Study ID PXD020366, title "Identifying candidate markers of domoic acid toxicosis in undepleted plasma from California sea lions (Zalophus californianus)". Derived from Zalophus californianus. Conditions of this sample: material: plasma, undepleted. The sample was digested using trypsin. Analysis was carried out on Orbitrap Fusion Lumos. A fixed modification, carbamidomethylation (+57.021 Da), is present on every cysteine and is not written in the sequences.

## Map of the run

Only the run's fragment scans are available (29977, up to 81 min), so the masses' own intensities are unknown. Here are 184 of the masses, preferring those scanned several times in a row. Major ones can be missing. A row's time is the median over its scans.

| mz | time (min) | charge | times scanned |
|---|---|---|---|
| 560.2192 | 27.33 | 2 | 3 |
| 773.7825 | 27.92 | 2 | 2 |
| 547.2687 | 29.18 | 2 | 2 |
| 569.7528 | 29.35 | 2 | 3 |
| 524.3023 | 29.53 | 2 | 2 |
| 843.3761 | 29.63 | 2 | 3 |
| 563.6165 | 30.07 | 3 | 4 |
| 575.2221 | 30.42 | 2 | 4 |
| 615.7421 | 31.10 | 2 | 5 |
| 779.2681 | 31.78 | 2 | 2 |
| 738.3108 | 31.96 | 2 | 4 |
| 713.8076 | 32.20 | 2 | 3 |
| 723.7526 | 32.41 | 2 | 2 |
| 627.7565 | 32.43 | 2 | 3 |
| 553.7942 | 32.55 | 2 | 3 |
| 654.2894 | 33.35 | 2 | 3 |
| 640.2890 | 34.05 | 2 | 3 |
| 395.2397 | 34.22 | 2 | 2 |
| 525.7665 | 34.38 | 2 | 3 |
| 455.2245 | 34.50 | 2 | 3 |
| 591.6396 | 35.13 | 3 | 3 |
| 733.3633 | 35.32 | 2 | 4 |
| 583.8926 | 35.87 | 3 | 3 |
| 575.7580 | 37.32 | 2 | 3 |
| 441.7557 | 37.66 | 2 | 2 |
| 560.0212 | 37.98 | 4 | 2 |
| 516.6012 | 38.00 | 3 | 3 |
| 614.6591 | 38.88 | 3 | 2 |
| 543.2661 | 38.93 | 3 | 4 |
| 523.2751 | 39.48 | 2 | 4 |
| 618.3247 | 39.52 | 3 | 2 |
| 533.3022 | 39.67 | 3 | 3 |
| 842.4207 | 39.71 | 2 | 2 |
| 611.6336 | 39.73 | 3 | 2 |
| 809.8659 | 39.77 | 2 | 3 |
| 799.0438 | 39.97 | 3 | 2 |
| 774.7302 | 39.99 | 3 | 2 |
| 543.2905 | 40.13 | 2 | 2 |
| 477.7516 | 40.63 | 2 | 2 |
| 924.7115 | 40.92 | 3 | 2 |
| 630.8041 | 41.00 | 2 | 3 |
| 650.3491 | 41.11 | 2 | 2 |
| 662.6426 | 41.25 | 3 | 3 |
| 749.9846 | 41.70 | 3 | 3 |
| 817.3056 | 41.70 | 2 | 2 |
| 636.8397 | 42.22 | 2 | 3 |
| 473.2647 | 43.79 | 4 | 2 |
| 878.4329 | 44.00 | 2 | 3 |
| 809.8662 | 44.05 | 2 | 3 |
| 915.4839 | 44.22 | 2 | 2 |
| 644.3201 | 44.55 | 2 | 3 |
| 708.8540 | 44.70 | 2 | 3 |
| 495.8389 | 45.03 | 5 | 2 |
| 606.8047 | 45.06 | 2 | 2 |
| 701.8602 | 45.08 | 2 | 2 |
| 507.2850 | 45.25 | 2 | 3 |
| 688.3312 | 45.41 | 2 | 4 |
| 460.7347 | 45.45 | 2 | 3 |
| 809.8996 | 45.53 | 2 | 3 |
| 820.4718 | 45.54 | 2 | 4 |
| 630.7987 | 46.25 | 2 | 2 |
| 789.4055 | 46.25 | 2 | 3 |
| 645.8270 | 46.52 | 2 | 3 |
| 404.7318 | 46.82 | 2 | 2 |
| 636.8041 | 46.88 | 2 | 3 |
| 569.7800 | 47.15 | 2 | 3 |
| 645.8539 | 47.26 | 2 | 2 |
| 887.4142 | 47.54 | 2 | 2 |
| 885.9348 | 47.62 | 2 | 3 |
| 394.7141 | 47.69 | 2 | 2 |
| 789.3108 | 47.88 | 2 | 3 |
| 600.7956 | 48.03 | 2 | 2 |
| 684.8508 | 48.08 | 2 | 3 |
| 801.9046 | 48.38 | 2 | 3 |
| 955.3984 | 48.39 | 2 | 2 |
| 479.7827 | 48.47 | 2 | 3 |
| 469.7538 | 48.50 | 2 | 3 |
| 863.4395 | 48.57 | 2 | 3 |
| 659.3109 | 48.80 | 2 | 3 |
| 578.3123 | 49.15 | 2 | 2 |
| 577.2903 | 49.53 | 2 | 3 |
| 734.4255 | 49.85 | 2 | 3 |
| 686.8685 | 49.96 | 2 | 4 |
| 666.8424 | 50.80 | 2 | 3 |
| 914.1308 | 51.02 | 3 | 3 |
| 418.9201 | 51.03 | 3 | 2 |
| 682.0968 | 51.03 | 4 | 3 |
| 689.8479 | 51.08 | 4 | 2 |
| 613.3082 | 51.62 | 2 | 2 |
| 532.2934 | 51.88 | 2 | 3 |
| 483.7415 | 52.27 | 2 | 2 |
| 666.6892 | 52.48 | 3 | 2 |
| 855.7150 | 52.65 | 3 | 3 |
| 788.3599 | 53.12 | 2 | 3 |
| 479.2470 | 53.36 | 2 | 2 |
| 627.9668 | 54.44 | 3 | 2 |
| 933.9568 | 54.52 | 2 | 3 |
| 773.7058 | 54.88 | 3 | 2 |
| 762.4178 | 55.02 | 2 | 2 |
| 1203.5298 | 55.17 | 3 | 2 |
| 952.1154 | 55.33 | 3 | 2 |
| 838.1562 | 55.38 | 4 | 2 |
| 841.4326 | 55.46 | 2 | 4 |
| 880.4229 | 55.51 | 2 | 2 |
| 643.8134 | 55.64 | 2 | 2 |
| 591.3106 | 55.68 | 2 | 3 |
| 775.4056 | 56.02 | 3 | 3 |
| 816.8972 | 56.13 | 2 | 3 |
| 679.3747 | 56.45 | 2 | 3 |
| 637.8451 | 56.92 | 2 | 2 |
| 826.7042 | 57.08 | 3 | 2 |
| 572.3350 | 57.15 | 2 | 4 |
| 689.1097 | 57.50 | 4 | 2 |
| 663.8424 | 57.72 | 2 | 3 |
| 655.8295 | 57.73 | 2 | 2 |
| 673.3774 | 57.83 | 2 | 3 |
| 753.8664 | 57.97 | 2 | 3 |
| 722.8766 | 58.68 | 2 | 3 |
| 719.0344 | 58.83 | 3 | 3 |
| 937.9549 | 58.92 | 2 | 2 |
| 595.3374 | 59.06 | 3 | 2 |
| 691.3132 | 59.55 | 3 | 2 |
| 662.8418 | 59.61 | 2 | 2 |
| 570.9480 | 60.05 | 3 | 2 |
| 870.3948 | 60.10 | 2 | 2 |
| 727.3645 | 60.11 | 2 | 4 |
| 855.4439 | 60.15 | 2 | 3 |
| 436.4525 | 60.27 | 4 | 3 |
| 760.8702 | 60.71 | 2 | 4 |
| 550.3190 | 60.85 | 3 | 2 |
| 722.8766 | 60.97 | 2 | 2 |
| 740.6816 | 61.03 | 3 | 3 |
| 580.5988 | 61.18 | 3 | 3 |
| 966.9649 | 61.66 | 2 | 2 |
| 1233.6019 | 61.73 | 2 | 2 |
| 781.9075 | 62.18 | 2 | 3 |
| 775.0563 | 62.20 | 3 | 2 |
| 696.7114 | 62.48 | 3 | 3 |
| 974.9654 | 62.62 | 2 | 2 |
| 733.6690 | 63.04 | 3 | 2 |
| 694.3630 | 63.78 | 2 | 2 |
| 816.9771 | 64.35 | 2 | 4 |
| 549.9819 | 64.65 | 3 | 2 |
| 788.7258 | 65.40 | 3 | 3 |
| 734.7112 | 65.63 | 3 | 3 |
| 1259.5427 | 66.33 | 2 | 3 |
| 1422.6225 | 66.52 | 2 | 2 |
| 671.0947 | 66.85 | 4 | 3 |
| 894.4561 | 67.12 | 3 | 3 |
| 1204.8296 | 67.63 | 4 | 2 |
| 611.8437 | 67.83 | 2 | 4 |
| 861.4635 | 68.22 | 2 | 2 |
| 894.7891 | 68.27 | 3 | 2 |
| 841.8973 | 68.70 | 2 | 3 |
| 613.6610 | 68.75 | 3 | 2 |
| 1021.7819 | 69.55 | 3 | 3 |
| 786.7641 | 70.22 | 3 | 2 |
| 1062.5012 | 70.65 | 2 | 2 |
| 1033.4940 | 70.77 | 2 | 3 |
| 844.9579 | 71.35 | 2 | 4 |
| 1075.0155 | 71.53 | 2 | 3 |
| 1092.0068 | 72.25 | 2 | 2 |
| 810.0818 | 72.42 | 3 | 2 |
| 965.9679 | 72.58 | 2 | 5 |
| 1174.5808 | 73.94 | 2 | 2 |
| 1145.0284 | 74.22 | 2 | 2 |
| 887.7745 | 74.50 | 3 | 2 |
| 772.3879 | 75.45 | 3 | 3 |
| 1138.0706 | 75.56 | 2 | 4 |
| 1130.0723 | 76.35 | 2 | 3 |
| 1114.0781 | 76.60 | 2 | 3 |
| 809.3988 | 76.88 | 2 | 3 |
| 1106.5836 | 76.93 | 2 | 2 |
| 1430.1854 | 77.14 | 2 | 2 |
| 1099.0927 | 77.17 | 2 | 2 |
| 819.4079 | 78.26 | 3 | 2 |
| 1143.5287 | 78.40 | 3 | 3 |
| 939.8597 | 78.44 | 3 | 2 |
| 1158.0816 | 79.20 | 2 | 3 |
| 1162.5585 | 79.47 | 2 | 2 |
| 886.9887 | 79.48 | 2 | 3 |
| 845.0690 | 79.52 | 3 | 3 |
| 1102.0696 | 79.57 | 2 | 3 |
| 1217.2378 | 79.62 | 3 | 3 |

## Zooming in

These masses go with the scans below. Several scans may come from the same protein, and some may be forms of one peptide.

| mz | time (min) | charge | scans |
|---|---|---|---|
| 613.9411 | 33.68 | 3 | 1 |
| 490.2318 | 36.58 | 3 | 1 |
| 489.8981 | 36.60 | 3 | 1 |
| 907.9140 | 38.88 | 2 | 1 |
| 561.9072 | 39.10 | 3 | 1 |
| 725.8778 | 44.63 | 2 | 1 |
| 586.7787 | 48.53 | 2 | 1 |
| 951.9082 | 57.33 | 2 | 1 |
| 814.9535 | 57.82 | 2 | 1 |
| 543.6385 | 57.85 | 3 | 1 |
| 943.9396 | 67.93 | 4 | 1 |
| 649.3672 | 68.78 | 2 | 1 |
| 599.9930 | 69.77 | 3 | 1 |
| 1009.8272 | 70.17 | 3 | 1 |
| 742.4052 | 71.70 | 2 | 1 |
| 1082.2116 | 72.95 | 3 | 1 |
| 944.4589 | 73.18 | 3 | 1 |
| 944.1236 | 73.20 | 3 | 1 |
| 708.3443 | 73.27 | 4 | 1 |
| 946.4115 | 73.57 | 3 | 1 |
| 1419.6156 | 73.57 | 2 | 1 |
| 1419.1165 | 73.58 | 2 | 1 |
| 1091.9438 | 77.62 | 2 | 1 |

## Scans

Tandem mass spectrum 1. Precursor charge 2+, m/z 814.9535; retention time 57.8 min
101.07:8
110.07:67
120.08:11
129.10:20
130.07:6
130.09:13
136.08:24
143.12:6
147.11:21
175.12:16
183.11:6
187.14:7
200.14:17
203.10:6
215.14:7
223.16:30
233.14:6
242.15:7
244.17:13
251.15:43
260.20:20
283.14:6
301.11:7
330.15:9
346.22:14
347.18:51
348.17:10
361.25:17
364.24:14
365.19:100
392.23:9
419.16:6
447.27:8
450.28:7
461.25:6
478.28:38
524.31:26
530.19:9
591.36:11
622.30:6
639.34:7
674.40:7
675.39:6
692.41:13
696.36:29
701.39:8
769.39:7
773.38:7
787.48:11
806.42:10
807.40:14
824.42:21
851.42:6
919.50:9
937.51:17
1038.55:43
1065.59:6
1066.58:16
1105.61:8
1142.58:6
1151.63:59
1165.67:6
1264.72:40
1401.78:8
Marked peaks:
| m/z | ion |
|---|---|
| 365.19 | b3+ |
| 110.07 | imm H |
| 1151.63 | y10+ |
| 347.18 | b3-H2O+ |
| 1038.55 | y9+ |
| 251.15 | int(LH) |
| 1264.72 | y11+ |
| 478.28 | b4+ |
| 223.16 | int(LH-CO) |
| 696.36 | y6+ |
| 524.31 | y4+ |
| 136.08 | imm Y |
| 824.42 | y7+ |
| 147.11 | y1+ |
| 260.20 | y2+ |
| 129.10 | y1-H2O+ |
| 200.14 | a2+ |
| 937.51 | y8+ |
| 361.25 | y3+ |
| 364.24 | int(LHL) |
| 807.40 | y7-NH3+ |
| 692.41 | b6+ |
| 130.09 | y1-NH3+ |
| 591.36 | b5+ |
| 787.48 | b7-H2O+ |
| 348.17 | b3-NH3+ |
| 701.39 | y12++ |
| 1105.61 | b10+ |
| 101.07 | imm Q |
| 1401.78 | y12+ |
| 639.34 | y5+ |
| 450.28 | a4+ |
| 301.11 | int(QGD) |
| 674.40 | b6-H2O+ |
| 242.15 | int(IQ) |
| 215.14 | int(LT) |
| 187.14 | int(LT-CO) |
| 461.25 | b4-NH3+ |
| 675.39 | b6-NH3+ |
Best candidate: NLHLLTIQGDYTLK
Certainty: secure
Source protein: Fibrinogen-like protein 1 (FGL1, A0A6J2DN66)

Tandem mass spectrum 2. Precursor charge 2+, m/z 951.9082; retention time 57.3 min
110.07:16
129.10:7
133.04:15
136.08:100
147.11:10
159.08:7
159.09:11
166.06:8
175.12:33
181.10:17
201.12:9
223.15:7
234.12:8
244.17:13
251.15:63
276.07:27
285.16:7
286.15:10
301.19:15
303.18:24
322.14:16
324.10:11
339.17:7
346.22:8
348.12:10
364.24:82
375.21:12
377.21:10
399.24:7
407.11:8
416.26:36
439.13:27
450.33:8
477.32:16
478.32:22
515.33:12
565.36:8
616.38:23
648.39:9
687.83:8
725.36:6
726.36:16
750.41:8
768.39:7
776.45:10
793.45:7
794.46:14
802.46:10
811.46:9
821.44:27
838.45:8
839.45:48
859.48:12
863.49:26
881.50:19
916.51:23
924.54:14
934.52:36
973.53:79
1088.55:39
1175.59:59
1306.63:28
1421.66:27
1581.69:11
Marked peaks:
| m/z | ion |
|---|---|
| 136.08 | imm Y |
| 973.53 | y9+ |
| 1175.59 | y11+ |
| 1088.55 | y10+ |
| 416.26 | y3+ |
| 175.12 | y1+ |
| 1306.63 | y12+ |
| 1421.66 | y13+ |
| 439.13 | int(YCD) |
| 276.07 | int(CD) |
| 303.18 | y2+ |
| 916.51 | y8+ |
| 616.38 | y5+ |
| 322.14 | b3+ |
| 133.04 | imm C(cam) |
| 859.48 | y7+ |
| 515.33 | y4+ |
| 324.10 | int(YC) |
| 1581.69 | y14+ |
| 159.09 | imm W |
| 286.15 | y2-NH3+ |
| 802.46 | y6+ |
| 201.12 | int(TV) |
| 407.11 | int(CDM) |
| 399.24 | y3-NH3+ |
| 159.08 | b2+ |
Best candidate: SAYCDMSDGGGWTVIQR
Certainty: secure
Source protein: Fibrinogen-like protein 1 (FGL1, A0A6J2DN66)

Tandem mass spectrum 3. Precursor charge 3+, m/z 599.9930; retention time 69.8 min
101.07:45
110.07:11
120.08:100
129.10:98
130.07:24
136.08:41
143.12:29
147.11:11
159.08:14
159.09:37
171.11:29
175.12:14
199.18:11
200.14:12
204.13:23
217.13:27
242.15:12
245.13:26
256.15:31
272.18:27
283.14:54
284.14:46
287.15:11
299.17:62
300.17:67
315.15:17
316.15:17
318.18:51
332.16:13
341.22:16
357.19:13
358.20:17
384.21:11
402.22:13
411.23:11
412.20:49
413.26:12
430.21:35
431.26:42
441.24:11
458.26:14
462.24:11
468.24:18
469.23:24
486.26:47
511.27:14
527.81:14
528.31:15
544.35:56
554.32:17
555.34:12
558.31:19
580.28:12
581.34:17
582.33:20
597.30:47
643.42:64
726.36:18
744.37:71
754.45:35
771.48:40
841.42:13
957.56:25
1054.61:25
Marked peaks:
| m/z | ion |
|---|---|
| 120.08 | imm F |
| 129.10 | y1-H2O+ |
| 744.37 | b7+ |
| 643.42 | y6+ |
| 544.35 | y5+ |
| 283.14 | int(PGQ) |
| 318.18 | y3+ |
| 597.30 | b6+ |
| 284.14 | int(PW) |
| 101.07 | imm Q |
| 431.26 | y4+ |
| 771.48 | y7+ |
| 159.09 | imm W |
| 754.45 | y7-NH3+ |
| 430.21 | int(PGQF) |
| 256.15 | int(PW-CO) |
| 217.13 | int(FP-CO) |
| 245.13 | int(FP) |
| 957.56 | y8+ |
| 1054.61 | y9+ |
| 204.13 | y2+ |
| 726.36 | b7-H2O+ |
| 315.15 | int(WQ) |
| 341.22 | int(QVL) |
| 528.31 | y9++ M+1 |
| 527.81 | y9++ |
| 159.08 | a2+ |
| 511.27 | int(PWQV) |
| 841.42 | b8+ |
| 200.14 | int(AK) |
| 580.28 | b6-NH3+ |
| 287.15 | int(WQ-CO) |
| 147.11 | y1+ |
Best candidate: DAKPGQFPWQVLLNGK
Certainty: secure
Source protein: Coagulation factor IX (F9, A0A6J2E5P5)

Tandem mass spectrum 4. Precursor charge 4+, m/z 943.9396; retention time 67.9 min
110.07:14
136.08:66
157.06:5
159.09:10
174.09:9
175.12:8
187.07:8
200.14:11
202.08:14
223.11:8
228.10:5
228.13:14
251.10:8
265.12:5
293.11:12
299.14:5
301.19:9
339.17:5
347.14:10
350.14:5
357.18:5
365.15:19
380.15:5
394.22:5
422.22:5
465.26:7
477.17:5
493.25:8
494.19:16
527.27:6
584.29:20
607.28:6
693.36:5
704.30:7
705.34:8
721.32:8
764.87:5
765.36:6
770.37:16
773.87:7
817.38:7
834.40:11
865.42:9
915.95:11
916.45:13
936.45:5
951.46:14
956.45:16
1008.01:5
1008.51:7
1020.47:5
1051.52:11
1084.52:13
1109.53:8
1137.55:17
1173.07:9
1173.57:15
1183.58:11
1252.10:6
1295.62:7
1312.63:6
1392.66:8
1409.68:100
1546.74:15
Marked peaks:
| m/z | ion |
|---|---|
| 1409.68 | y11+ |
| 136.08 | imm Y |
| 584.29 | y5+ |
| 365.15 | b3+ |
| 1137.55 | y20++ |
| 770.37 | y6+ |
| 494.19 | b4+ |
| 956.45 | y7+ |
| 1546.74 | y12+ |
| 1173.57 | y21++ M+1 |
| 202.08 | b2+ |
| 228.13 | int(LN) |
| 951.46 | y16++ |
| 110.07 | imm H |
| 916.45 | y15++ M+1 |
| 1084.52 | y8+ |
| 293.11 | int(YE) |
| 1183.58 | y9+ |
| 200.14 | int(LN-CO) |
| 1051.52 | y18++ |
| 915.95 | y15++ |
| 834.40 | b7+ |
| 347.14 | b3-H2O+ |
| 159.09 | imm W |
| 1173.07 | y21++ |
| 174.09 | a2+ |
| 175.12 | y1+ |
| 223.11 | int(SY-CO) |
| 1392.66 | y11-NH3+ |
| 721.32 | b6+ |
| 705.34 | y11++ |
| 251.10 | int(SY) |
| 187.07 | int(GE) |
| 773.87 | y12++ |
| 1008.51 | y17++ M+1 |
| 1295.62 | y24++ |
| 817.38 | b7-NH3+ |
| 704.30 | b6-NH3+ |
| 1252.10 | y23++ |
| 1312.63 | y10+ |
| 607.28 | b5+ |
| 527.27 | y4+ |
| 765.36 | y12-NH3++ |
| 350.14 | int(GEY) |
| 265.12 | int(YE-CO) |
| 339.17 | int(ELN-H2O) |
| 422.22 | int(GNLH) |
| 1020.47 | b9+ |
| 380.15 | int(SYE) |
| 1008.01 | y17++ |
| 357.18 | int(ELN) |
| 764.87 | y12-H2O++ |
| 477.17 | b4-NH3+ |
Best candidate: NSYELNIGEYSGTAGDSLAGNLHPEVQWWGSHQR
Certainty: secure
Source protein: Fibrinogen-like protein 1 (FGL1, A0A6J2DN66)

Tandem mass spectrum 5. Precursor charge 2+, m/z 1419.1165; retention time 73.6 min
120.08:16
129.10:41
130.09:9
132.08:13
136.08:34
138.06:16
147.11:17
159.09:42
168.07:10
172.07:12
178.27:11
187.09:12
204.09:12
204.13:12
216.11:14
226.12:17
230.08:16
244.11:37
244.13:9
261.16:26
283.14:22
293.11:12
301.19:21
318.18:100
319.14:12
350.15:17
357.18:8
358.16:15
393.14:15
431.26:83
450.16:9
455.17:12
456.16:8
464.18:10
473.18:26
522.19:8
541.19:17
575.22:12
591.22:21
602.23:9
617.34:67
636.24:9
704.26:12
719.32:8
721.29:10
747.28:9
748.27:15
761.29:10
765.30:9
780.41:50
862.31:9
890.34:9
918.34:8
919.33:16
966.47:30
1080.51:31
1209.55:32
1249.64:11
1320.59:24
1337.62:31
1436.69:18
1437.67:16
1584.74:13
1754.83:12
Marked peaks:
| m/z | ion |
|---|---|
| 318.18 | y3+ |
| 431.26 | y4+ |
| 617.34 | y5+ |
| 780.41 | y6+ |
| 159.09 | imm W |
| 129.10 | y1-H2O+ |
| 244.11 | b2+ |
| 136.08 | imm Y |
| 1209.55 | y10+ |
| 1337.62 | y11+ |
| 1080.51 | y9+ |
| 966.47 | y8+ |
| 473.18 | b4+ |
| 261.16 | y2+ |
| 1320.59 | y11-NH3+ |
| 1436.69 | y12+ |
| 147.11 | y1+ |
| 919.33 | b8-NH3+ |
| 120.08 | imm F |
| 230.08 | int(ND) |
| 393.14 | int(NDY) |
| 748.27 | b6-NH3+ |
| 358.16 | b3+ |
| 216.11 | a2+ |
| 319.14 | int(NGF) |
| 172.07 | int(NG) |
| 455.17 | b4-H2O+ |
| 293.11 | int(YE) |
| 1754.83 | y15+ |
| 862.31 | b7-NH3+ |
| 130.09 | y1-NH3+ |
| 244.13 | y2-NH3+ |
| 636.24 | b5+ |
| 747.28 | b6-H2O+ |
| 765.30 | b6+ |
| 918.34 | b8-H2O+ |
| 456.16 | b4-NH3+ |
Best candidate: GWNDYENGFGNFVQENGEYWLGNK
Certainty: secure
Source protein: Fibrinogen-like protein 1 (FGL1, A0A6J2DN66)

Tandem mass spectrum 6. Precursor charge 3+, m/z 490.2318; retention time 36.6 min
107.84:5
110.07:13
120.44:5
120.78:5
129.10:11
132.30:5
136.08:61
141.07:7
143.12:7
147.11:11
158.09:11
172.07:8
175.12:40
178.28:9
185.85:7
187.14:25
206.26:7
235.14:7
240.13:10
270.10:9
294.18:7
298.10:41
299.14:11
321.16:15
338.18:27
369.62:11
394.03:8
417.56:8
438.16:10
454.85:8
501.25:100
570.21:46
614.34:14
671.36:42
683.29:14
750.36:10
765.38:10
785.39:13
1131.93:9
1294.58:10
Marked peaks:
| m/z | ion |
|---|---|
| 501.25 | y3+ |
| 136.08 | imm Y |
| 570.21 | b5+ |
| 671.36 | y5+ |
| 298.10 | b2+ |
| 175.12 | y1+ |
| 338.18 | y2+ |
| 321.16 | y2-NH3+ |
| 683.29 | b6+ |
| 614.34 | y4+ |
| 110.07 | imm H |
| 785.39 | y6+ |
| 158.09 | y1-NH3+ |
| 438.16 | b4-H2O+ |
| 270.10 | a2+ |
| 172.07 | int(NG) |
Best candidate: CHSANLNGLYYR picked at isotope +1
Certainty: secure
Source protein: Fibrinogen-like protein 1 (FGL1, A0A6J2DN66)

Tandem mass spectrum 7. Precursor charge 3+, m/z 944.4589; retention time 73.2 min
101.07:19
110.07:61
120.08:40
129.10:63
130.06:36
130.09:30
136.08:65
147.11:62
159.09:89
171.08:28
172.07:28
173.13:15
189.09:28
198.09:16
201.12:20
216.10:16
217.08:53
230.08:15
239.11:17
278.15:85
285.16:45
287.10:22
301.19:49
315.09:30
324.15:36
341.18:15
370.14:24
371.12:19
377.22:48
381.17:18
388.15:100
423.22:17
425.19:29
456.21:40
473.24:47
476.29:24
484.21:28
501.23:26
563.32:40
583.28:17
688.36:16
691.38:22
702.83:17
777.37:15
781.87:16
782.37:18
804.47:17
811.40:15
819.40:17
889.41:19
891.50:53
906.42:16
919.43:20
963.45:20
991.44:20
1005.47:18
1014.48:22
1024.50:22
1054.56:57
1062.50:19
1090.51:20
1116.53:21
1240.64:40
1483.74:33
Marked peaks:
| m/z | ion |
|---|---|
| 388.15 | b4+ |
| 159.09 | imm W |
| 278.15 | y2+ |
| 136.08 | imm Y |
| 129.10 | y1-H2O+ |
| 147.11 | y1+ |
| 110.07 | imm H |
| 1054.56 | y9+ |
| 217.08 | b2+ |
| 891.50 | y8+ |
| 377.22 | y3+ |
| 473.24 | a5+ |
| 285.16 | int(NGI) |
| 563.32 | y5+ |
| 1240.64 | y10+ |
| 324.15 | int(WH) |
| 1483.74 | y12+ |
| 130.09 | y1-NH3+ |
| 425.19 | int(WHT) |
| 189.09 | a2+ |
| 484.21 | b5-NH3+ |
| 172.07 | int(NG) |
| 501.23 | b5+ |
| 370.14 | b4-H2O+ |
| 476.29 | y4+ |
| 287.10 | int(DNG) |
| 691.38 | y6+ |
| 1014.48 | y16-NH3++ |
| 201.12 | int(SL) |
| 371.12 | b4-NH3+ |
| 101.07 | imm Q |
| 381.17 | int(WHG) |
| 423.22 | int(VWH) |
| 239.11 | int(HT) |
| 702.83 | b12++ |
| 804.47 | y7+ |
| 216.10 | int(QS) |
| 198.09 | int(QS-H2O) |
| 230.08 | int(DN) |
| 173.13 | int(SL-CO) |
Best candidate: TDNGIVWHTWHGWWYSLQSVVMK picked at isotope +1
Certainty: secure
Source protein: Fibrinogen-like protein 1 (FGL1, A0A6J2DN66)

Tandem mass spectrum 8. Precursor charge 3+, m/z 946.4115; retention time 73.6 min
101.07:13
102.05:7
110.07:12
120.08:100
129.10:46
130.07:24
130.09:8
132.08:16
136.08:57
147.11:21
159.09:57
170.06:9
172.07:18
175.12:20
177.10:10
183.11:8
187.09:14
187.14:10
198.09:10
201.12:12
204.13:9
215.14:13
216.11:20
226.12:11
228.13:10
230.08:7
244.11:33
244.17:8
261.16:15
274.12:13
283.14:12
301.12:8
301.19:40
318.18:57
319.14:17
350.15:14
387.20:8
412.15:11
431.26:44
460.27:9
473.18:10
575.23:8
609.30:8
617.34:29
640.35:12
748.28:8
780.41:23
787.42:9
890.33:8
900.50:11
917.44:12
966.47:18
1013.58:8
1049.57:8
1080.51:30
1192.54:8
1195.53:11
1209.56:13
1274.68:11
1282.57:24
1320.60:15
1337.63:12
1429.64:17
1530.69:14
Same neutral mass as scan 5, in a different charge state and at about the same time. Recurring here: scan 5's y2+, y3+, y4+, y5+, y6+, y8+, y9+ and y10+.
Marked peaks:
| m/z | ion |
|---|---|
| 120.08 | imm F |
| 318.18 | y3+ |
| 159.09 | imm W |
| 136.08 | imm Y |
| 129.10 | y1-H2O+ |
| 431.26 | y4+ |
| 244.11 | b2+ |
| 1080.51 | y9+ |
| 617.34 | y5+ |
| 780.41 | y6+ |
| 147.11 | y1+ |
| 216.11 | a2+ |
| 966.47 | y8+ |
| 172.07 | int(NG) |
| 319.14 | int(NGF) |
| 1320.60 | y11-NH3+ |
| 261.16 | y2+ |
| 101.07 | imm Q |
| 1209.56 | y10+ |
| 228.13 | int(VQ) |
| 473.18 | b4+ |
| 301.12 | int(ENG) |
| 1192.54 | y10-NH3+ |
| 130.09 | y1-NH3+ |
| 102.05 | imm E |
| 230.08 | int(ND) |
Best candidate: GWNDYENGFGNFVQENGEYWLGNK
Certainty: secure
Source protein: Fibrinogen-like protein 1 (FGL1, A0A6J2DN66)

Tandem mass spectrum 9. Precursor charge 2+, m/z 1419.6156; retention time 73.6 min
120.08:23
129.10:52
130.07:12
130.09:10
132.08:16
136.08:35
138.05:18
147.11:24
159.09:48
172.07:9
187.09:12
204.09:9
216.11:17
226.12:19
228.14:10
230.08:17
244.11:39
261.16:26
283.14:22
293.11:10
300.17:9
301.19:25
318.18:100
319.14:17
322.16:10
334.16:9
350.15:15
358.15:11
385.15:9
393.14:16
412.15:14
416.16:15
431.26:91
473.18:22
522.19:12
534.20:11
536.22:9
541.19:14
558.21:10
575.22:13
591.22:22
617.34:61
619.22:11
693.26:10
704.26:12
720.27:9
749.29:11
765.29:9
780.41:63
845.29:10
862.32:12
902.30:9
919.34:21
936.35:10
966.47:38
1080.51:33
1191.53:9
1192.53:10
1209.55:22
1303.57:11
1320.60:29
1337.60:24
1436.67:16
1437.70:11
Marked peaks:
| m/z | ion |
|---|---|
| 318.18 | y3+ |
| 431.26 | y4+ |
| 780.41 | y6+ |
| 617.34 | y5+ |
| 129.10 | y1-H2O+ |
| 159.09 | imm W |
| 244.11 | b2+ |
| 966.47 | y8+ |
| 136.08 | imm Y |
| 1080.51 | y9+ |
| 1320.60 | y11-NH3+ |
| 261.16 | y2+ |
| 1337.60 | y11+ |
| 147.11 | y1+ |
| 120.08 | imm F |
| 1209.55 | y10+ |
| 473.18 | b4+ |
| 919.34 | b8-NH3+ |
| 319.14 | int(NGF) |
| 216.11 | a2+ |
| 230.08 | int(ND) |
| 393.14 | int(NDY) |
| 1436.67 | y12+ |
| 416.16 | int(WND) |
| 522.19 | int(NDYE) |
| 358.15 | b3+ |
| 619.22 | b5-NH3+ |
| 130.09 | y1-NH3+ |
| 936.35 | b8+ |
| 1192.53 | y10-NH3+ |
| 228.14 | int(VQ) |
| 293.11 | int(YE) |
| 300.17 | y3-H2O+ |
| 1191.53 | y10-H2O+ |
| 172.07 | int(NG) |
| 765.29 | b6+ |
Best candidate: GWNDYENGFGNFVQENGEYWLGNK picked at isotope +1
Certainty: secure
Source protein: Fibrinogen-like protein 1 (FGL1, A0A6J2DN66)

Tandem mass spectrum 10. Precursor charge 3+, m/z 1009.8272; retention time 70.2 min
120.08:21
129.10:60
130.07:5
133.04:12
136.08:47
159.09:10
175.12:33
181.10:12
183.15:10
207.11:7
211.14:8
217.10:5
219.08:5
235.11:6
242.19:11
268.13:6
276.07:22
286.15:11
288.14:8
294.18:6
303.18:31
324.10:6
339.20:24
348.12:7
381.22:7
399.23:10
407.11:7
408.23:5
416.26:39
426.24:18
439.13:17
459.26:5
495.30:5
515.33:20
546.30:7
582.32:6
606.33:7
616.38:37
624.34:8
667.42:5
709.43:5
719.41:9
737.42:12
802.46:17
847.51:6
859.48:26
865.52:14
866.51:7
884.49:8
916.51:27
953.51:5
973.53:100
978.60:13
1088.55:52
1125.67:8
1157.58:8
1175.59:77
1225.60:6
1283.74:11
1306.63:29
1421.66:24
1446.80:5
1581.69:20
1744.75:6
Against scan 2, this peptide measures about 1124.66 Da heavier. The peaks in common include that scan's y7+, y8+, y9+, y10+, y11+, y12+, y13+ and y14+. Shifted by that mass: scan 2's b2+ to 1283.74 (b12+ here), b3+ to 1446.80 (b13+ here).
Marked peaks:
| m/z | ion |
|---|---|
| 973.53 | y9+ |
| 1175.59 | y11+ |
| 1088.55 | y10+ |
| 136.08 | imm Y |
| 416.26 | y3+ |
| 616.38 | y5+ |
| 175.12 | y1+ |
| 303.18 | y2+ |
| 1306.63 | y12+ |
| 916.51 | y8+ |
| 859.48 | y7+ |
| 1421.66 | y13+ |
| 339.20 | int(PLQ) |
| 276.07 | int(CD) |
| 120.08 | imm F |
| 515.33 | y4+ |
| 1581.69 | y14+ |
| 426.24 | int(PLQS) |
| 439.13 | int(YCD) |
| 802.46 | y6+ |
| 865.52 | b8+ |
| 978.60 | b9+ |
| 133.04 | imm C(cam) |
| 286.15 | y2-NH3+ |
| 242.19 | b2+ |
| 1283.74 | b12+ |
| 159.09 | imm W |
| 399.23 | y3-NH3+ |
| 183.15 | int(PL-CO) |
| 624.34 | int(PLQSPT) |
| 1157.58 | y11-H2O+ |
| 1125.67 | b10+ |
| 288.14 | int(WT) |
| 211.14 | int(PL) |
| 207.11 | int(FS-CO) |
| 546.30 | int(PTIFS) |
| 407.11 | int(CDM) |
| 1744.75 | y15+ |
| 324.10 | int(YC) |
| 235.11 | int(FS) |
| 847.51 | b8-H2O+ |
| 217.10 | int(FS-H2O) |
| 667.42 | b6+ |
| 219.08 | int(MS) |
| 459.26 | int(PTIF) |
| 1446.80 | b13+ |
Best candidate: IKPLQSPTIFSAYCDMSDGGGWTVIQR
Certainty: secure
Source protein: Fibrinogen-like protein 1 (FGL1, A0A6J2DN66)

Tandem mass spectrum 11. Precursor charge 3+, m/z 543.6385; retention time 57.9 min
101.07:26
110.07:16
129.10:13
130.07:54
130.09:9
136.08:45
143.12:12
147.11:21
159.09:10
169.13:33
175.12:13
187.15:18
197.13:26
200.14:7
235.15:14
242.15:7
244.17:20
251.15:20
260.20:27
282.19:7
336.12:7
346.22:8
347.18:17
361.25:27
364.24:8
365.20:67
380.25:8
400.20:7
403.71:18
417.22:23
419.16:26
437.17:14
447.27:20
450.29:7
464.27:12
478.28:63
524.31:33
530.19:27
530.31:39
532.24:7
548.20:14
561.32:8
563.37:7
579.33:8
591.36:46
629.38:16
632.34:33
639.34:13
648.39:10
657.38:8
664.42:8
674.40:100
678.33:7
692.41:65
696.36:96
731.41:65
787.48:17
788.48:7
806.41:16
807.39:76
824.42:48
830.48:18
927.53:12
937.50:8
The same neutral mass as scan 1, in a different charge state and at about the same time. Shared peaks include scan 1's y1+, y2+, y3+, y4+, y5+, y6+, y7+ and y8+.
Marked peaks:
| m/z | ion |
|---|---|
| 674.40 | b6-H2O+ |
| 696.36 | y6+ |
| 807.39 | y7-NH3+ |
| 365.20 | b3+ |
| 692.41 | b6+ |
| 478.28 | b4+ |
| 824.42 | y7+ |
| 591.36 | b5+ |
| 136.08 | imm Y |
| 524.31 | y4+ |
| 361.25 | y3+ |
| 260.20 | y2+ |
| 101.07 | imm Q |
| 147.11 | y1+ |
| 251.15 | int(LH) |
| 403.71 | y7-H2O++ |
| 787.48 | b7-H2O+ |
| 347.18 | b3-H2O+ |
| 806.41 | y7-H2O+ |
| 110.07 | imm H |
| 437.17 | int(GDYT) |
| 129.10 | y1-H2O+ |
| 639.34 | y5+ |
| 130.09 | y1-NH3+ |
| 664.42 | a6+ |
| 364.24 | int(LHL) |
| 937.50 | y8+ |
| 788.48 | b7-NH3+ |
| 563.37 | a5+ |
| 200.14 | a2+ |
| 242.15 | int(IQ) |
| 450.29 | a4+ |
| 336.12 | int(GDY) |
Best candidate: NLHLLTIQGDYTLK
Certainty: secure
Source protein: Fibrinogen-like protein 1 (FGL1, A0A6J2DN66)

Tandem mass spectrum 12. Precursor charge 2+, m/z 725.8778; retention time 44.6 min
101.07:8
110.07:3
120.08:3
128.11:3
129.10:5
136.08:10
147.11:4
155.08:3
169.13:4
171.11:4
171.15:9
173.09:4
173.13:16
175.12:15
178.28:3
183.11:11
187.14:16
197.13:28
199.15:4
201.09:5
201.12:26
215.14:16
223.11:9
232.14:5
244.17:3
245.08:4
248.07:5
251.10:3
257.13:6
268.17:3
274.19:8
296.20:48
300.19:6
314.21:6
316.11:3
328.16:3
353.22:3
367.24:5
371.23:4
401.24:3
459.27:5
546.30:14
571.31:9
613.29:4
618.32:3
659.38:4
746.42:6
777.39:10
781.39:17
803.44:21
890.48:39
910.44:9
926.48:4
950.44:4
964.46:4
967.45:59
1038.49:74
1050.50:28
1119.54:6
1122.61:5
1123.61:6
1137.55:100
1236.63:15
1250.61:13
Marked peaks:
| m/z | ion |
|---|---|
| 1038.49 | y9+ |
| 967.45 | y8+ |
| 296.20 | b3-H2O+ |
| 197.13 | b2-H2O+ |
| 201.12 | int(TV) |
| 781.39 | y6+ |
| 173.13 | int(TV-CO) |
| 215.14 | b2+ |
| 187.14 | a2+ |
| 1236.63 | y11+ |
| 175.12 | y1+ |
| 183.11 | int(TV-H2O) |
| 136.08 | imm Y |
| 910.44 | y7+ |
| 171.15 | int(VV-CO) |
| 274.19 | y2+ |
| 1119.54 | y10-H2O+ |
| 314.21 | b3+ |
| 300.19 | int(TVV) |
| 199.15 | int(VV) |
| 171.11 | int(VA) |
| 371.23 | int(TVVA) |
| 618.32 | y5+ |
Best candidate: ITVVAGEYNTEVR
Certainty: secure
Source protein: Coagulation factor IX (F9, A0A6J2E5P5)

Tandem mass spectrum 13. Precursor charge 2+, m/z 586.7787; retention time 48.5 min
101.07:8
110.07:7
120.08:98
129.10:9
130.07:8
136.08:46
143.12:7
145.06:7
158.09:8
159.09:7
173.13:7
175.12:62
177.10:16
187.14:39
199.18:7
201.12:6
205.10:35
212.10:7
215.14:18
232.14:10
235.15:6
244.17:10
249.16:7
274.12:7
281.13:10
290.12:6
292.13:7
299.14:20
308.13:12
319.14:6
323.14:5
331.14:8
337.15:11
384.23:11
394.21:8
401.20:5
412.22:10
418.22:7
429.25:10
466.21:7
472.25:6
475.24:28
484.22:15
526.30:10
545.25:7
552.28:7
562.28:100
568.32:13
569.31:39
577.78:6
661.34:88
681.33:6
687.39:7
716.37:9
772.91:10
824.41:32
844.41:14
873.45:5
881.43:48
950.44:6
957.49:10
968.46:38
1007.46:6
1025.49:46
Marked peaks:
| m/z | ion |
|---|---|
| 562.28 | y5+ |
| 120.08 | imm F |
| 661.34 | y6+ |
| 175.12 | y1+ |
| 881.43 | y8+ |
| 1025.49 | y10+ |
| 136.08 | imm Y |
| 968.46 | y9+ |
| 205.10 | b2+ |
| 824.41 | y7+ |
| 475.24 | y4+ |
| 177.10 | a2+ |
| 308.13 | int(SGY) |
| 232.14 | y2+ |
| 331.14 | b4-H2O+ |
| 158.09 | y1-NH3+ |
| 159.09 | imm W |
| 545.25 | y5-NH3+ |
| 418.22 | y3+ |
| 274.12 | b3-H2O+ |
| 292.13 | b3+ |
| 145.06 | int(GS) |
| 950.44 | y9-H2O+ |
| 577.78 | prec-H2O++ |
| 290.12 | int(SGY-H2O) |
| 401.20 | y3-NH3+ |
Best candidate: FGSGYVSGWGR
Certainty: secure
Source protein: Coagulation factor IX (F9, A0A6J2E5P5)

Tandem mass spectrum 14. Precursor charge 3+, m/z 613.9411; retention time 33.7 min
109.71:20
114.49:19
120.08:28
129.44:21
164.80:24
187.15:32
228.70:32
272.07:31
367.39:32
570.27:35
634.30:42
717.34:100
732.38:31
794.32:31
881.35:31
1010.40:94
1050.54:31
Marked peaks:
| m/z | ion |
|---|---|
| 717.34 | y6+ |
| 1010.40 | b8+ |
| 634.30 | b5+ |
| 570.27 | y5+ |
| 881.35 | b7+ |
| 794.32 | b6+ |
| 120.08 | imm F |
Best candidate: RQYADCSEIFNDGHK
Certainty: probable
Source protein: Fibrinogen-like protein 1 (FGL1, A0A6J2DN66)

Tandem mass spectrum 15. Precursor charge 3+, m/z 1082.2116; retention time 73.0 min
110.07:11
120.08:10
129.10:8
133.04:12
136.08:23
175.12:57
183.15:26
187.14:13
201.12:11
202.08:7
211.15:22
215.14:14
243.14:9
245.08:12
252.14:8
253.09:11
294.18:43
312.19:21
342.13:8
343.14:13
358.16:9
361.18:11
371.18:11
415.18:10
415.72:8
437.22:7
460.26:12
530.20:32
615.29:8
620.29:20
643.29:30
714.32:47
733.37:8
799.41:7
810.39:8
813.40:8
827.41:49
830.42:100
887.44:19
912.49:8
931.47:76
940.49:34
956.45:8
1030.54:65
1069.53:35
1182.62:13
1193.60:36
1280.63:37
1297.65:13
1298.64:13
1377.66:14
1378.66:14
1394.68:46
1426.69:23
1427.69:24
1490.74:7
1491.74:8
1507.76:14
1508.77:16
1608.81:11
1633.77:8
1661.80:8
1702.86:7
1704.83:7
Marked peaks:
| m/z | ion |
|---|---|
| 830.42 | y7+ |
| 931.47 | y8+ |
| 1030.54 | y9+ |
| 175.12 | y1+ |
| 827.41 | b7+ |
| 714.32 | b6+ |
| 1394.68 | y12+ |
| 294.18 | int(PLT-H2O) |
| 1280.63 | y11+ |
| 1193.60 | y10+ |
| 1069.53 | b9+ |
| 940.49 | b8+ |
| 530.20 | b4+ |
| 643.29 | b5+ |
| 183.15 | int(PL-CO) |
| 1427.69 | b12+ M+1 |
| 136.08 | imm Y |
| 1426.69 | b12+ |
| 211.15 | int(PL) |
| 312.19 | int(PLT) |
| 620.29 | y5+ |
| 1508.77 | y13+ M+1 |
| 1507.76 | y13+ |
| 215.14 | int(LT) |
| 1378.66 | y12-NH3+ M+1 |
| 1377.66 | y12-NH3+ |
| 1182.62 | b10+ |
| 1297.65 | b11+ |
| 1298.64 | b11+ M+1 |
| 187.14 | int(LT-CO) |
| 460.26 | y4+ |
| 245.08 | int(DE) |
| 133.04 | imm C(cam) |
| 110.07 | imm H |
| 371.18 | int(PIC) |
| 1608.81 | y14+ |
| 201.12 | int(VT) |
| 361.18 | y3+ |
| 253.09 | int(HD) |
| 415.18 | b3+ |
| 243.14 | int(LE) |
| 358.16 | int(ELD) |
| 912.49 | a8+ |
| 615.29 | a5+ |
| 733.37 | y6+ |
| 1491.74 | y13-NH3+ M+1 |
| 810.39 | b7-NH3+ |
| 415.72 | y7++ |
| 342.13 | int(DEP) |
| 813.40 | y7-NH3+ |
| 799.41 | a7+ |
| 437.22 | int(HDIA) |
| 202.08 | int(NS) |
| 1490.74 | y13-NH3+ |
Best candidate: YNHDIALLELDEPLTLNSYVTPICVADR
Certainty: secure
Source protein: Coagulation factor IX (F9, A0A6J2E5P5)

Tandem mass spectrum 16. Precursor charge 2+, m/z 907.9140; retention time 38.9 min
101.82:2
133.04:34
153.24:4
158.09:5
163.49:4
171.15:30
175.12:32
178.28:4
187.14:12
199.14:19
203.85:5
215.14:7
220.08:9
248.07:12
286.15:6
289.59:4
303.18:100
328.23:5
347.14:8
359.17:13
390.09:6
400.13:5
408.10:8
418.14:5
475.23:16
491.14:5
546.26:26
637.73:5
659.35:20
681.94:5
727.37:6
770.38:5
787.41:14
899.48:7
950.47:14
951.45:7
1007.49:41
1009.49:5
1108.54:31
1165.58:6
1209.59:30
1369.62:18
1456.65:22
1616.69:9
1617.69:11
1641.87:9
Marked peaks:
| m/z | ion |
|---|---|
| 303.18 | y2+ |
| 1007.49 | y9+ |
| 133.04 | imm C(cam) |
| 175.12 | y1+ |
| 1108.54 | y10+ |
| 1209.59 | y11+ |
| 171.15 | a2+ |
| 546.26 | y5+ |
| 1456.65 | y13+ |
| 659.35 | y6+ |
| 199.14 | b2+ |
| 1369.62 | y12+ |
| 475.23 | y4+ |
| 787.41 | y7+ |
| 950.47 | y8+ |
| 359.17 | b3+ |
| 248.07 | int(CS) |
| 1617.69 | y14+ M+1 |
| 1616.69 | y14+ |
| 220.08 | int(CS-CO) |
| 408.10 | int(CSC) |
| 347.14 | int(VCS) |
| 286.15 | y2-NH3+ |
| 390.09 | int(CSC-H2O) |
| 770.38 | y7-NH3+ |
| 158.09 | y1-NH3+ |
Best candidate: VVCSCTTGYQLAGDQR
Certainty: secure
Source protein: Coagulation factor IX (F9, A0A6J2E5P5)

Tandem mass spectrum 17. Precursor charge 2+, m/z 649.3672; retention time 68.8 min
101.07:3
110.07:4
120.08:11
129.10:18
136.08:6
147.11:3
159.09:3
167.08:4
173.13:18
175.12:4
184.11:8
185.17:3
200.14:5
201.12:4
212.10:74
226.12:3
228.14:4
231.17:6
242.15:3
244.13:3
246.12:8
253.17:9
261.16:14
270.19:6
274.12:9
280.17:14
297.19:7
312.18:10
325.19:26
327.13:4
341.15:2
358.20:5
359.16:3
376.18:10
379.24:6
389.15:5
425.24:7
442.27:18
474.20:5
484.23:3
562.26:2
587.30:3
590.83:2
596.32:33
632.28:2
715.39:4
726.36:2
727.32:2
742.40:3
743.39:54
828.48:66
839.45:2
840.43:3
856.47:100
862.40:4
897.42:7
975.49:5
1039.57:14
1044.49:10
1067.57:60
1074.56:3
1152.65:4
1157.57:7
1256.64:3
Marked peaks:
| m/z | ion |
|---|---|
| 856.47 | b7+ |
| 212.10 | int(PN) |
| 828.48 | a7+ |
| 1067.57 | b9+ |
| 743.39 | b6+ |
| 596.32 | b5+ |
| 325.19 | int(IPN) |
| 442.27 | y4+ |
| 1039.57 | a9+ |
| 120.08 | imm F |
| 253.17 | b2-NH3+ |
| 184.11 | int(PN-CO) |
| 425.24 | y4-NH3+ |
| 231.17 | y2+ |
| 270.19 | b2+ |
| 200.14 | int(NI-CO) |
| 474.20 | int(PNDF) |
| 327.13 | int(PND) |
| 715.39 | a6+ |
| 228.14 | int(NI) |
| 839.45 | b7-NH3+ |
| 726.36 | b6-NH3+ |
| 590.83 | b10++ |
Best candidate: IRPNDFIPNIV
Certainty: secure
Source protein: Fibrinogen-like protein 1 (FGL1, A0A6J2DN66)
Probably mixed in: TVDGTAFVIFGIQDGDHR, charge 3, m/z 649.99; its peaks: y1+ 175.12, b2+ 201.12, y2+ 312.18, y4+ 484.23, y8+ 897.42, y9+ 1044.49, y10+ 1157.57, y11+ 1256.64

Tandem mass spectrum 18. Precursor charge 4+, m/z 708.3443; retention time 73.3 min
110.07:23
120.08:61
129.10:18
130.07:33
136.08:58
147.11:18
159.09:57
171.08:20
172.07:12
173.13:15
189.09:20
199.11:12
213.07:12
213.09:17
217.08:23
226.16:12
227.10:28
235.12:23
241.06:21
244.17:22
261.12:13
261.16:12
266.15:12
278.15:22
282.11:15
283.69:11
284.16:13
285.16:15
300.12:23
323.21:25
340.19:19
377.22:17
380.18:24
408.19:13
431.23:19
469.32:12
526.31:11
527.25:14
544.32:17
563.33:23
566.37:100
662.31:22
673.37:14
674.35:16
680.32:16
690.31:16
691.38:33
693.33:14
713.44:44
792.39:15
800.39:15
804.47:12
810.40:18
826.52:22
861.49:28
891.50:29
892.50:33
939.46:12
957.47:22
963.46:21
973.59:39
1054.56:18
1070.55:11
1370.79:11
Marked peaks:
| m/z | ion |
|---|---|
| 136.08 | imm Y |
| 159.09 | imm W |
| 691.38 | y6+ |
| 891.50 | y8+ |
| 110.07 | imm H |
| 217.08 | b2+ |
| 563.33 | y5+ |
| 278.15 | y2+ |
| 189.09 | a2+ |
| 1054.56 | y9+ |
| 147.11 | y1+ |
| 129.10 | y1-H2O+ |
| 377.22 | y3+ |
| 674.35 | y6-NH3+ |
| 285.16 | int(NGI) |
| 673.37 | y6-H2O+ |
| 261.12 | y2-NH3+ |
| 804.47 | y7+ |
Best candidate: TDNGIVWHTWHGWWYSLQSVVMK
Certainty: probable
Source protein: Fibrinogen-like protein 1 (FGL1, A0A6J2DN66)

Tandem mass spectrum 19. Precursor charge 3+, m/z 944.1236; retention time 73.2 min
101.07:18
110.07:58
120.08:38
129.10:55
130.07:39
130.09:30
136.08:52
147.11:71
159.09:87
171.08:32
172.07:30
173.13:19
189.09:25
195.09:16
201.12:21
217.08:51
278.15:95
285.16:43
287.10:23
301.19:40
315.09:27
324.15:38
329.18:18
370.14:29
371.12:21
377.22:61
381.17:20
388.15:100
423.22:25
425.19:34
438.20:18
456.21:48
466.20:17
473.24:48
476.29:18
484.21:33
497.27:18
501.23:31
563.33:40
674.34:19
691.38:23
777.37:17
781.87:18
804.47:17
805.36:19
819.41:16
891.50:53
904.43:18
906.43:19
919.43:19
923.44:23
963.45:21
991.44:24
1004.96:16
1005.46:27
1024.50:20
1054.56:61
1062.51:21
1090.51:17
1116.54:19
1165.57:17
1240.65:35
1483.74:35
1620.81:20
Same neutral mass as scan 18, at another charge and at about the same time. Shared peaks include that scan's y1+, y2+, y3+, y5+, y6+, y7+, y8+ and y9+.
Marked peaks:
| m/z | ion |
|---|---|
| 388.15 | b4+ |
| 278.15 | y2+ |
| 159.09 | imm W |
| 147.11 | y1+ |
| 377.22 | y3+ |
| 1054.56 | y9+ |
| 110.07 | imm H |
| 129.10 | y1-H2O+ |
| 891.50 | y8+ |
| 136.08 | imm Y |
| 217.08 | b2+ |
| 473.24 | a5+ |
| 285.16 | int(NGI) |
| 563.33 | y5+ |
| 324.15 | int(WH) |
| 1483.74 | y12+ |
| 1240.65 | y10+ |
| 425.19 | int(WHT) |
| 484.21 | b5-NH3+ |
| 501.23 | b5+ |
| 130.09 | y1-NH3+ |
| 172.07 | int(NG) |
| 370.14 | b4-H2O+ |
| 1005.46 | b16-H2O++ M+1 |
| 423.22 | int(VWH) |
| 189.09 | a2+ |
| 691.38 | y6+ |
| 923.44 | b8+ |
| 287.10 | int(DNG) |
| 371.12 | b4-NH3+ |
| 201.12 | int(SL) |
| 1024.50 | b9+ |
| 381.17 | int(WHG) |
| 1620.81 | y13+ |
| 173.13 | int(SL-CO) |
| 329.18 | int(SLQ) |
| 476.29 | y4+ |
| 101.07 | imm Q |
| 804.47 | y7+ |
| 1165.57 | y18++ |
| 195.09 | int(HG) |
| 1004.96 | b16-H2O++ |
Best candidate: TDNGIVWHTWHGWWYSLQSVVMK
Certainty: secure
Source protein: Fibrinogen-like protein 1 (FGL1, A0A6J2DN66)

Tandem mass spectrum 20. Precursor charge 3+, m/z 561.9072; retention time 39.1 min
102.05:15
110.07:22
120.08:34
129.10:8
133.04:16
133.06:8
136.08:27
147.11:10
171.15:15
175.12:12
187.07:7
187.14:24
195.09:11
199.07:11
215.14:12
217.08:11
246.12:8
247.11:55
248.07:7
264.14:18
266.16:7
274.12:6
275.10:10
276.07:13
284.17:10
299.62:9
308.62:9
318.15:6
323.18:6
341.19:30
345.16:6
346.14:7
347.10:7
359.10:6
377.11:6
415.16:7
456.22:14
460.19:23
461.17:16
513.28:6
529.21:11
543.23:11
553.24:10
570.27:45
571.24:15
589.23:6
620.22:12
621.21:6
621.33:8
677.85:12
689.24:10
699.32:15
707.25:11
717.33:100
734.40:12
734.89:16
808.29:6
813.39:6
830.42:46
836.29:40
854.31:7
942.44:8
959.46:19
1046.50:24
Compared with scan 14, this peptide measures about 156.10 Da lighter. Recurring here: that scan's y5+ and y6+. Moved by the same mass: scan 14's b8+ to 854.31 (b7+ here).
Marked peaks:
| m/z | ion |
|---|---|
| 717.33 | y6+ |
| 830.42 | y7+ |
| 570.27 | y5+ |
| 836.29 | b7-H2O+ |
| 120.08 | imm F |
| 341.19 | y3+ |
| 136.08 | imm Y |
| 1046.50 | y9+ |
| 460.19 | b4-H2O+ |
| 110.07 | imm H |
| 959.46 | y8+ |
| 264.14 | a2+ |
| 461.17 | b4-NH3+ |
| 133.04 | imm C(cam) |
| 699.32 | y6-H2O+ |
| 102.05 | imm E |
| 456.22 | y4+ |
| 276.07 | int(DC) |
| 620.22 | b5-H2O+ |
| 217.08 | int(SE) |
| 707.25 | b6-H2O+ |
| 199.07 | int(SE-H2O) |
| 195.09 | int(GH) |
| 553.24 | y5-NH3+ |
| 284.17 | y2+ |
| 147.11 | y1+ |
| 275.10 | b2-NH3+ |
| 942.44 | y8-NH3+ |
| 129.10 | y1-H2O+ |
| 346.14 | b3-NH3+ |
| 854.31 | b7+ |
| 266.16 | y2-H2O+ |
| 248.07 | int(CS) |
| 187.07 | int(AD) |
| 347.10 | int(ADC) |
| 274.12 | b2-H2O+ |
| 323.18 | y3-H2O+ |
| 377.11 | int(CSE) |
| 813.39 | y7-NH3+ |
| 345.16 | b3-H2O+ |
| 359.10 | int(CSE-H2O) |
Best candidate: QYADCSEIFNDGHK
Certainty: secure
Source protein: Fibrinogen-like protein 1 (FGL1, A0A6J2DN66)

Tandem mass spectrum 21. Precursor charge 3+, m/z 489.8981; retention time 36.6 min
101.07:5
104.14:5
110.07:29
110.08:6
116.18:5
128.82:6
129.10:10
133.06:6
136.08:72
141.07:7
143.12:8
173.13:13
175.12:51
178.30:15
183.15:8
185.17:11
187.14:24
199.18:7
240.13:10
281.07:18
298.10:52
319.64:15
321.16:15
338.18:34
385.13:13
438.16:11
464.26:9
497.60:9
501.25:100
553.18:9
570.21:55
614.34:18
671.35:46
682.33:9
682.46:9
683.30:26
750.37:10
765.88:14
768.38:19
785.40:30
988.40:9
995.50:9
Marked peaks:
| m/z | ion |
|---|---|
| 501.25 | y3+ |
| 136.08 | imm Y |
| 570.21 | b5+ |
| 298.10 | b2+ |
| 175.12 | y1+ |
| 671.35 | y5+ |
| 338.18 | y2+ |
| 785.40 | y6+ |
| 110.07 | imm H |
| 683.30 | b6+ |
| 768.38 | y6-NH3+ |
| 614.34 | y4+ |
| 321.16 | y2-NH3+ |
| 385.13 | b3+ |
| 995.50 | y8-NH3+ |
Best candidate: CHSANLNGLYYR
Certainty: secure
Source protein: Fibrinogen-like protein 1 (FGL1, A0A6J2DN66)

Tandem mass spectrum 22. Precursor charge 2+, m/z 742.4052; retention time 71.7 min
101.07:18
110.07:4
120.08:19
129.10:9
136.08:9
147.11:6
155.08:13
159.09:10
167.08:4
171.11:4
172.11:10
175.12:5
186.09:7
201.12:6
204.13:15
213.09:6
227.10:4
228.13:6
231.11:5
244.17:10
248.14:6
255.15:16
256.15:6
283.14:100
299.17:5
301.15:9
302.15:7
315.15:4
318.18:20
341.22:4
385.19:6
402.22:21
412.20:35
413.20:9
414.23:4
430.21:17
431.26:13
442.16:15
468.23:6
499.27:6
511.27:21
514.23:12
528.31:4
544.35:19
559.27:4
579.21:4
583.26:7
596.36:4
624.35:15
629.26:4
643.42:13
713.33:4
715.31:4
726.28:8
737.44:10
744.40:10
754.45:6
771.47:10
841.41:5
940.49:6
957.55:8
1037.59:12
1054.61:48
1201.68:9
Compared with scan 3, this peptide measures about 314.16 Da lighter. The peaks in common include that scan's y2+, y3+, y4+, y5+, y6+, y7+, y8+ and y9+. Shifted by that mass: that scan's b6+ to 283.14 (b3+ here), b7+ to 430.21 (b4+ here).
Marked peaks:
| m/z | ion |
|---|---|
| 283.14 | b3+ |
| 1054.61 | y9+ |
| 412.20 | b4-H2O+ |
| 402.22 | a4+ |
| 511.27 | int(PWQV) |
| 318.18 | y3+ |
| 544.35 | y5+ |
| 120.08 | imm F |
| 101.07 | imm Q |
| 430.21 | b4+ |
| 255.15 | a3+ |
| 204.13 | y2+ |
| 624.35 | int(PWQVL) |
| 155.08 | b2+ |
| 431.26 | y4+ |
| 643.42 | y6+ |
| 1037.59 | y9-NH3+ |
| 737.44 | int(PWQVLL) |
| 159.09 | imm W |
| 771.47 | y7+ |
| 129.10 | y1-H2O+ |
| 301.15 | y3-NH3+ |
| 1201.68 | y10+ |
| 957.55 | y8+ |
| 186.09 | int(GQ) |
| 754.45 | y7-NH3+ |
| 228.13 | int(QV) |
| 147.11 | y1+ |
| 841.41 | b7+ |
| 341.22 | int(QVL) |
| 315.15 | int(WQ) |
| 559.27 | int(QFPW) |
Best candidate: PGQFPWQVLLNGK
Certainty: secure
Source protein: Coagulation factor IX (F9, A0A6J2E5P5)

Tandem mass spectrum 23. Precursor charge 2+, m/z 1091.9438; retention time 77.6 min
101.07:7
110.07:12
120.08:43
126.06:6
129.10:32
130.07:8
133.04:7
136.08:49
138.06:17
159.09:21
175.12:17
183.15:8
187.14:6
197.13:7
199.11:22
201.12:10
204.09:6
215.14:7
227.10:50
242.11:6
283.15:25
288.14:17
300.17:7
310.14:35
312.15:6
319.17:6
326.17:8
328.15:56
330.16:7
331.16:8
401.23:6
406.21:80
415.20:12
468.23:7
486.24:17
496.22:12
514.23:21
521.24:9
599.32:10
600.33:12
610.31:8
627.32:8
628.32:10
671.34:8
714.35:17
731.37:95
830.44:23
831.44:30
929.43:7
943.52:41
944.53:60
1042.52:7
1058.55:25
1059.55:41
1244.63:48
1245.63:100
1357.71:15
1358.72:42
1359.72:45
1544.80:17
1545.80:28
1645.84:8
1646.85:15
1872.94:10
Marked peaks: -
Best candidate: unassigned
A peptide near this m/z would explain some peaks: YFPETWIWDLVPLDSSGR, charge 2, m/z 1091.04; its peaks: y1+ 175.12, y3+ 319.17, y4+ 406.21, y7+ 731.37, y8+ 830.44, y9+ 943.52, y10+ 1058.55, y11+ 1244.63, y12+ 1357.71

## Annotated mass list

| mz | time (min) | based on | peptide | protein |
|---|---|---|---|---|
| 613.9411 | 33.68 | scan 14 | RQYADCSEIFNDGHK | FGL1 |
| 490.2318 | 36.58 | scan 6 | CHSANLNGLYYR picked at isotope +1 | FGL1 |
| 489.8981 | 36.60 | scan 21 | CHSANLNGLYYR | FGL1 |
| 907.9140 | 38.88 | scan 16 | VVCSCTTGYQLAGDQR | Coagulation factor IX (A0A6J2E5P5) |
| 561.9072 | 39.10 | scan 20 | QYADCSEIFNDGHK | FGL1 |
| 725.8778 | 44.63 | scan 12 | ITVVAGEYNTEVR | Coagulation factor IX (A0A6J2E5P5) |
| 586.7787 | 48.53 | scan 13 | FGSGYVSGWGR | Coagulation factor IX (A0A6J2E5P5) |
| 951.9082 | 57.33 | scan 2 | SAYCDMSDGGGWTVIQR | FGL1 |
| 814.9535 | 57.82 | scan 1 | NLHLLTIQGDYTLK | FGL1 |
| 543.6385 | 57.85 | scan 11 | NLHLLTIQGDYTLK | FGL1 |
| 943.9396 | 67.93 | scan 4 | NSYELNIGEYSGTAGDSLAGNLHPEVQWWGSHQR | FGL1 |
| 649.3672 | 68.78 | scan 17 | IRPNDFIPNIV | FGL1 |
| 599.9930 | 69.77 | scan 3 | DAKPGQFPWQVLLNGK | Coagulation factor IX (A0A6J2E5P5) |
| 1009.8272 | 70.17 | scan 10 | IKPLQSPTIFSAYCDMSDGGGWTVIQR | FGL1 |
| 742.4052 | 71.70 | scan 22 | PGQFPWQVLLNGK | Coagulation factor IX (A0A6J2E5P5) |
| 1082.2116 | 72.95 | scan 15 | YNHDIALLELDEPLTLNSYVTPICVADR | Coagulation factor IX (A0A6J2E5P5) |
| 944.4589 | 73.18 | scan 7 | TDNGIVWHTWHGWWYSLQSVVMK picked at isotope +1 | FGL1 |
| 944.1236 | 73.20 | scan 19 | TDNGIVWHTWHGWWYSLQSVVMK | FGL1 |
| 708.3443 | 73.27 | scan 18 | TDNGIVWHTWHGWWYSLQSVVMK | FGL1 |
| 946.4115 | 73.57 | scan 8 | GWNDYENGFGNFVQENGEYWLGNK | FGL1 |
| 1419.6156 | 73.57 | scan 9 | GWNDYENGFGNFVQENGEYWLGNK picked at isotope +1 | FGL1 |
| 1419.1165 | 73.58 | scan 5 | GWNDYENGFGNFVQENGEYWLGNK | FGL1 |
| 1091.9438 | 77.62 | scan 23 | not assigned | - |

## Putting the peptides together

- Scans 1, 2, 4, 5, 6, 7, 8, 9, 10, 11, 14, 17, 18, 19, 20 and 21: 10 peptides of Fibrinogen-like protein 1 (FGL1, A0A6J2DN66). These scans cover residues 78-92, 99-125, 136-173, 198-231, 261-272 and 279-312 of its 312 residues.
- Scans 3, 12, 13, 15, 16 and 22: 6 peptides of Coagulation factor IX (F9, A0A6J2E5P5). These scans cover residues 153-168, 230-245, 273-285, 310-337 and 346-356 of its 459 residues.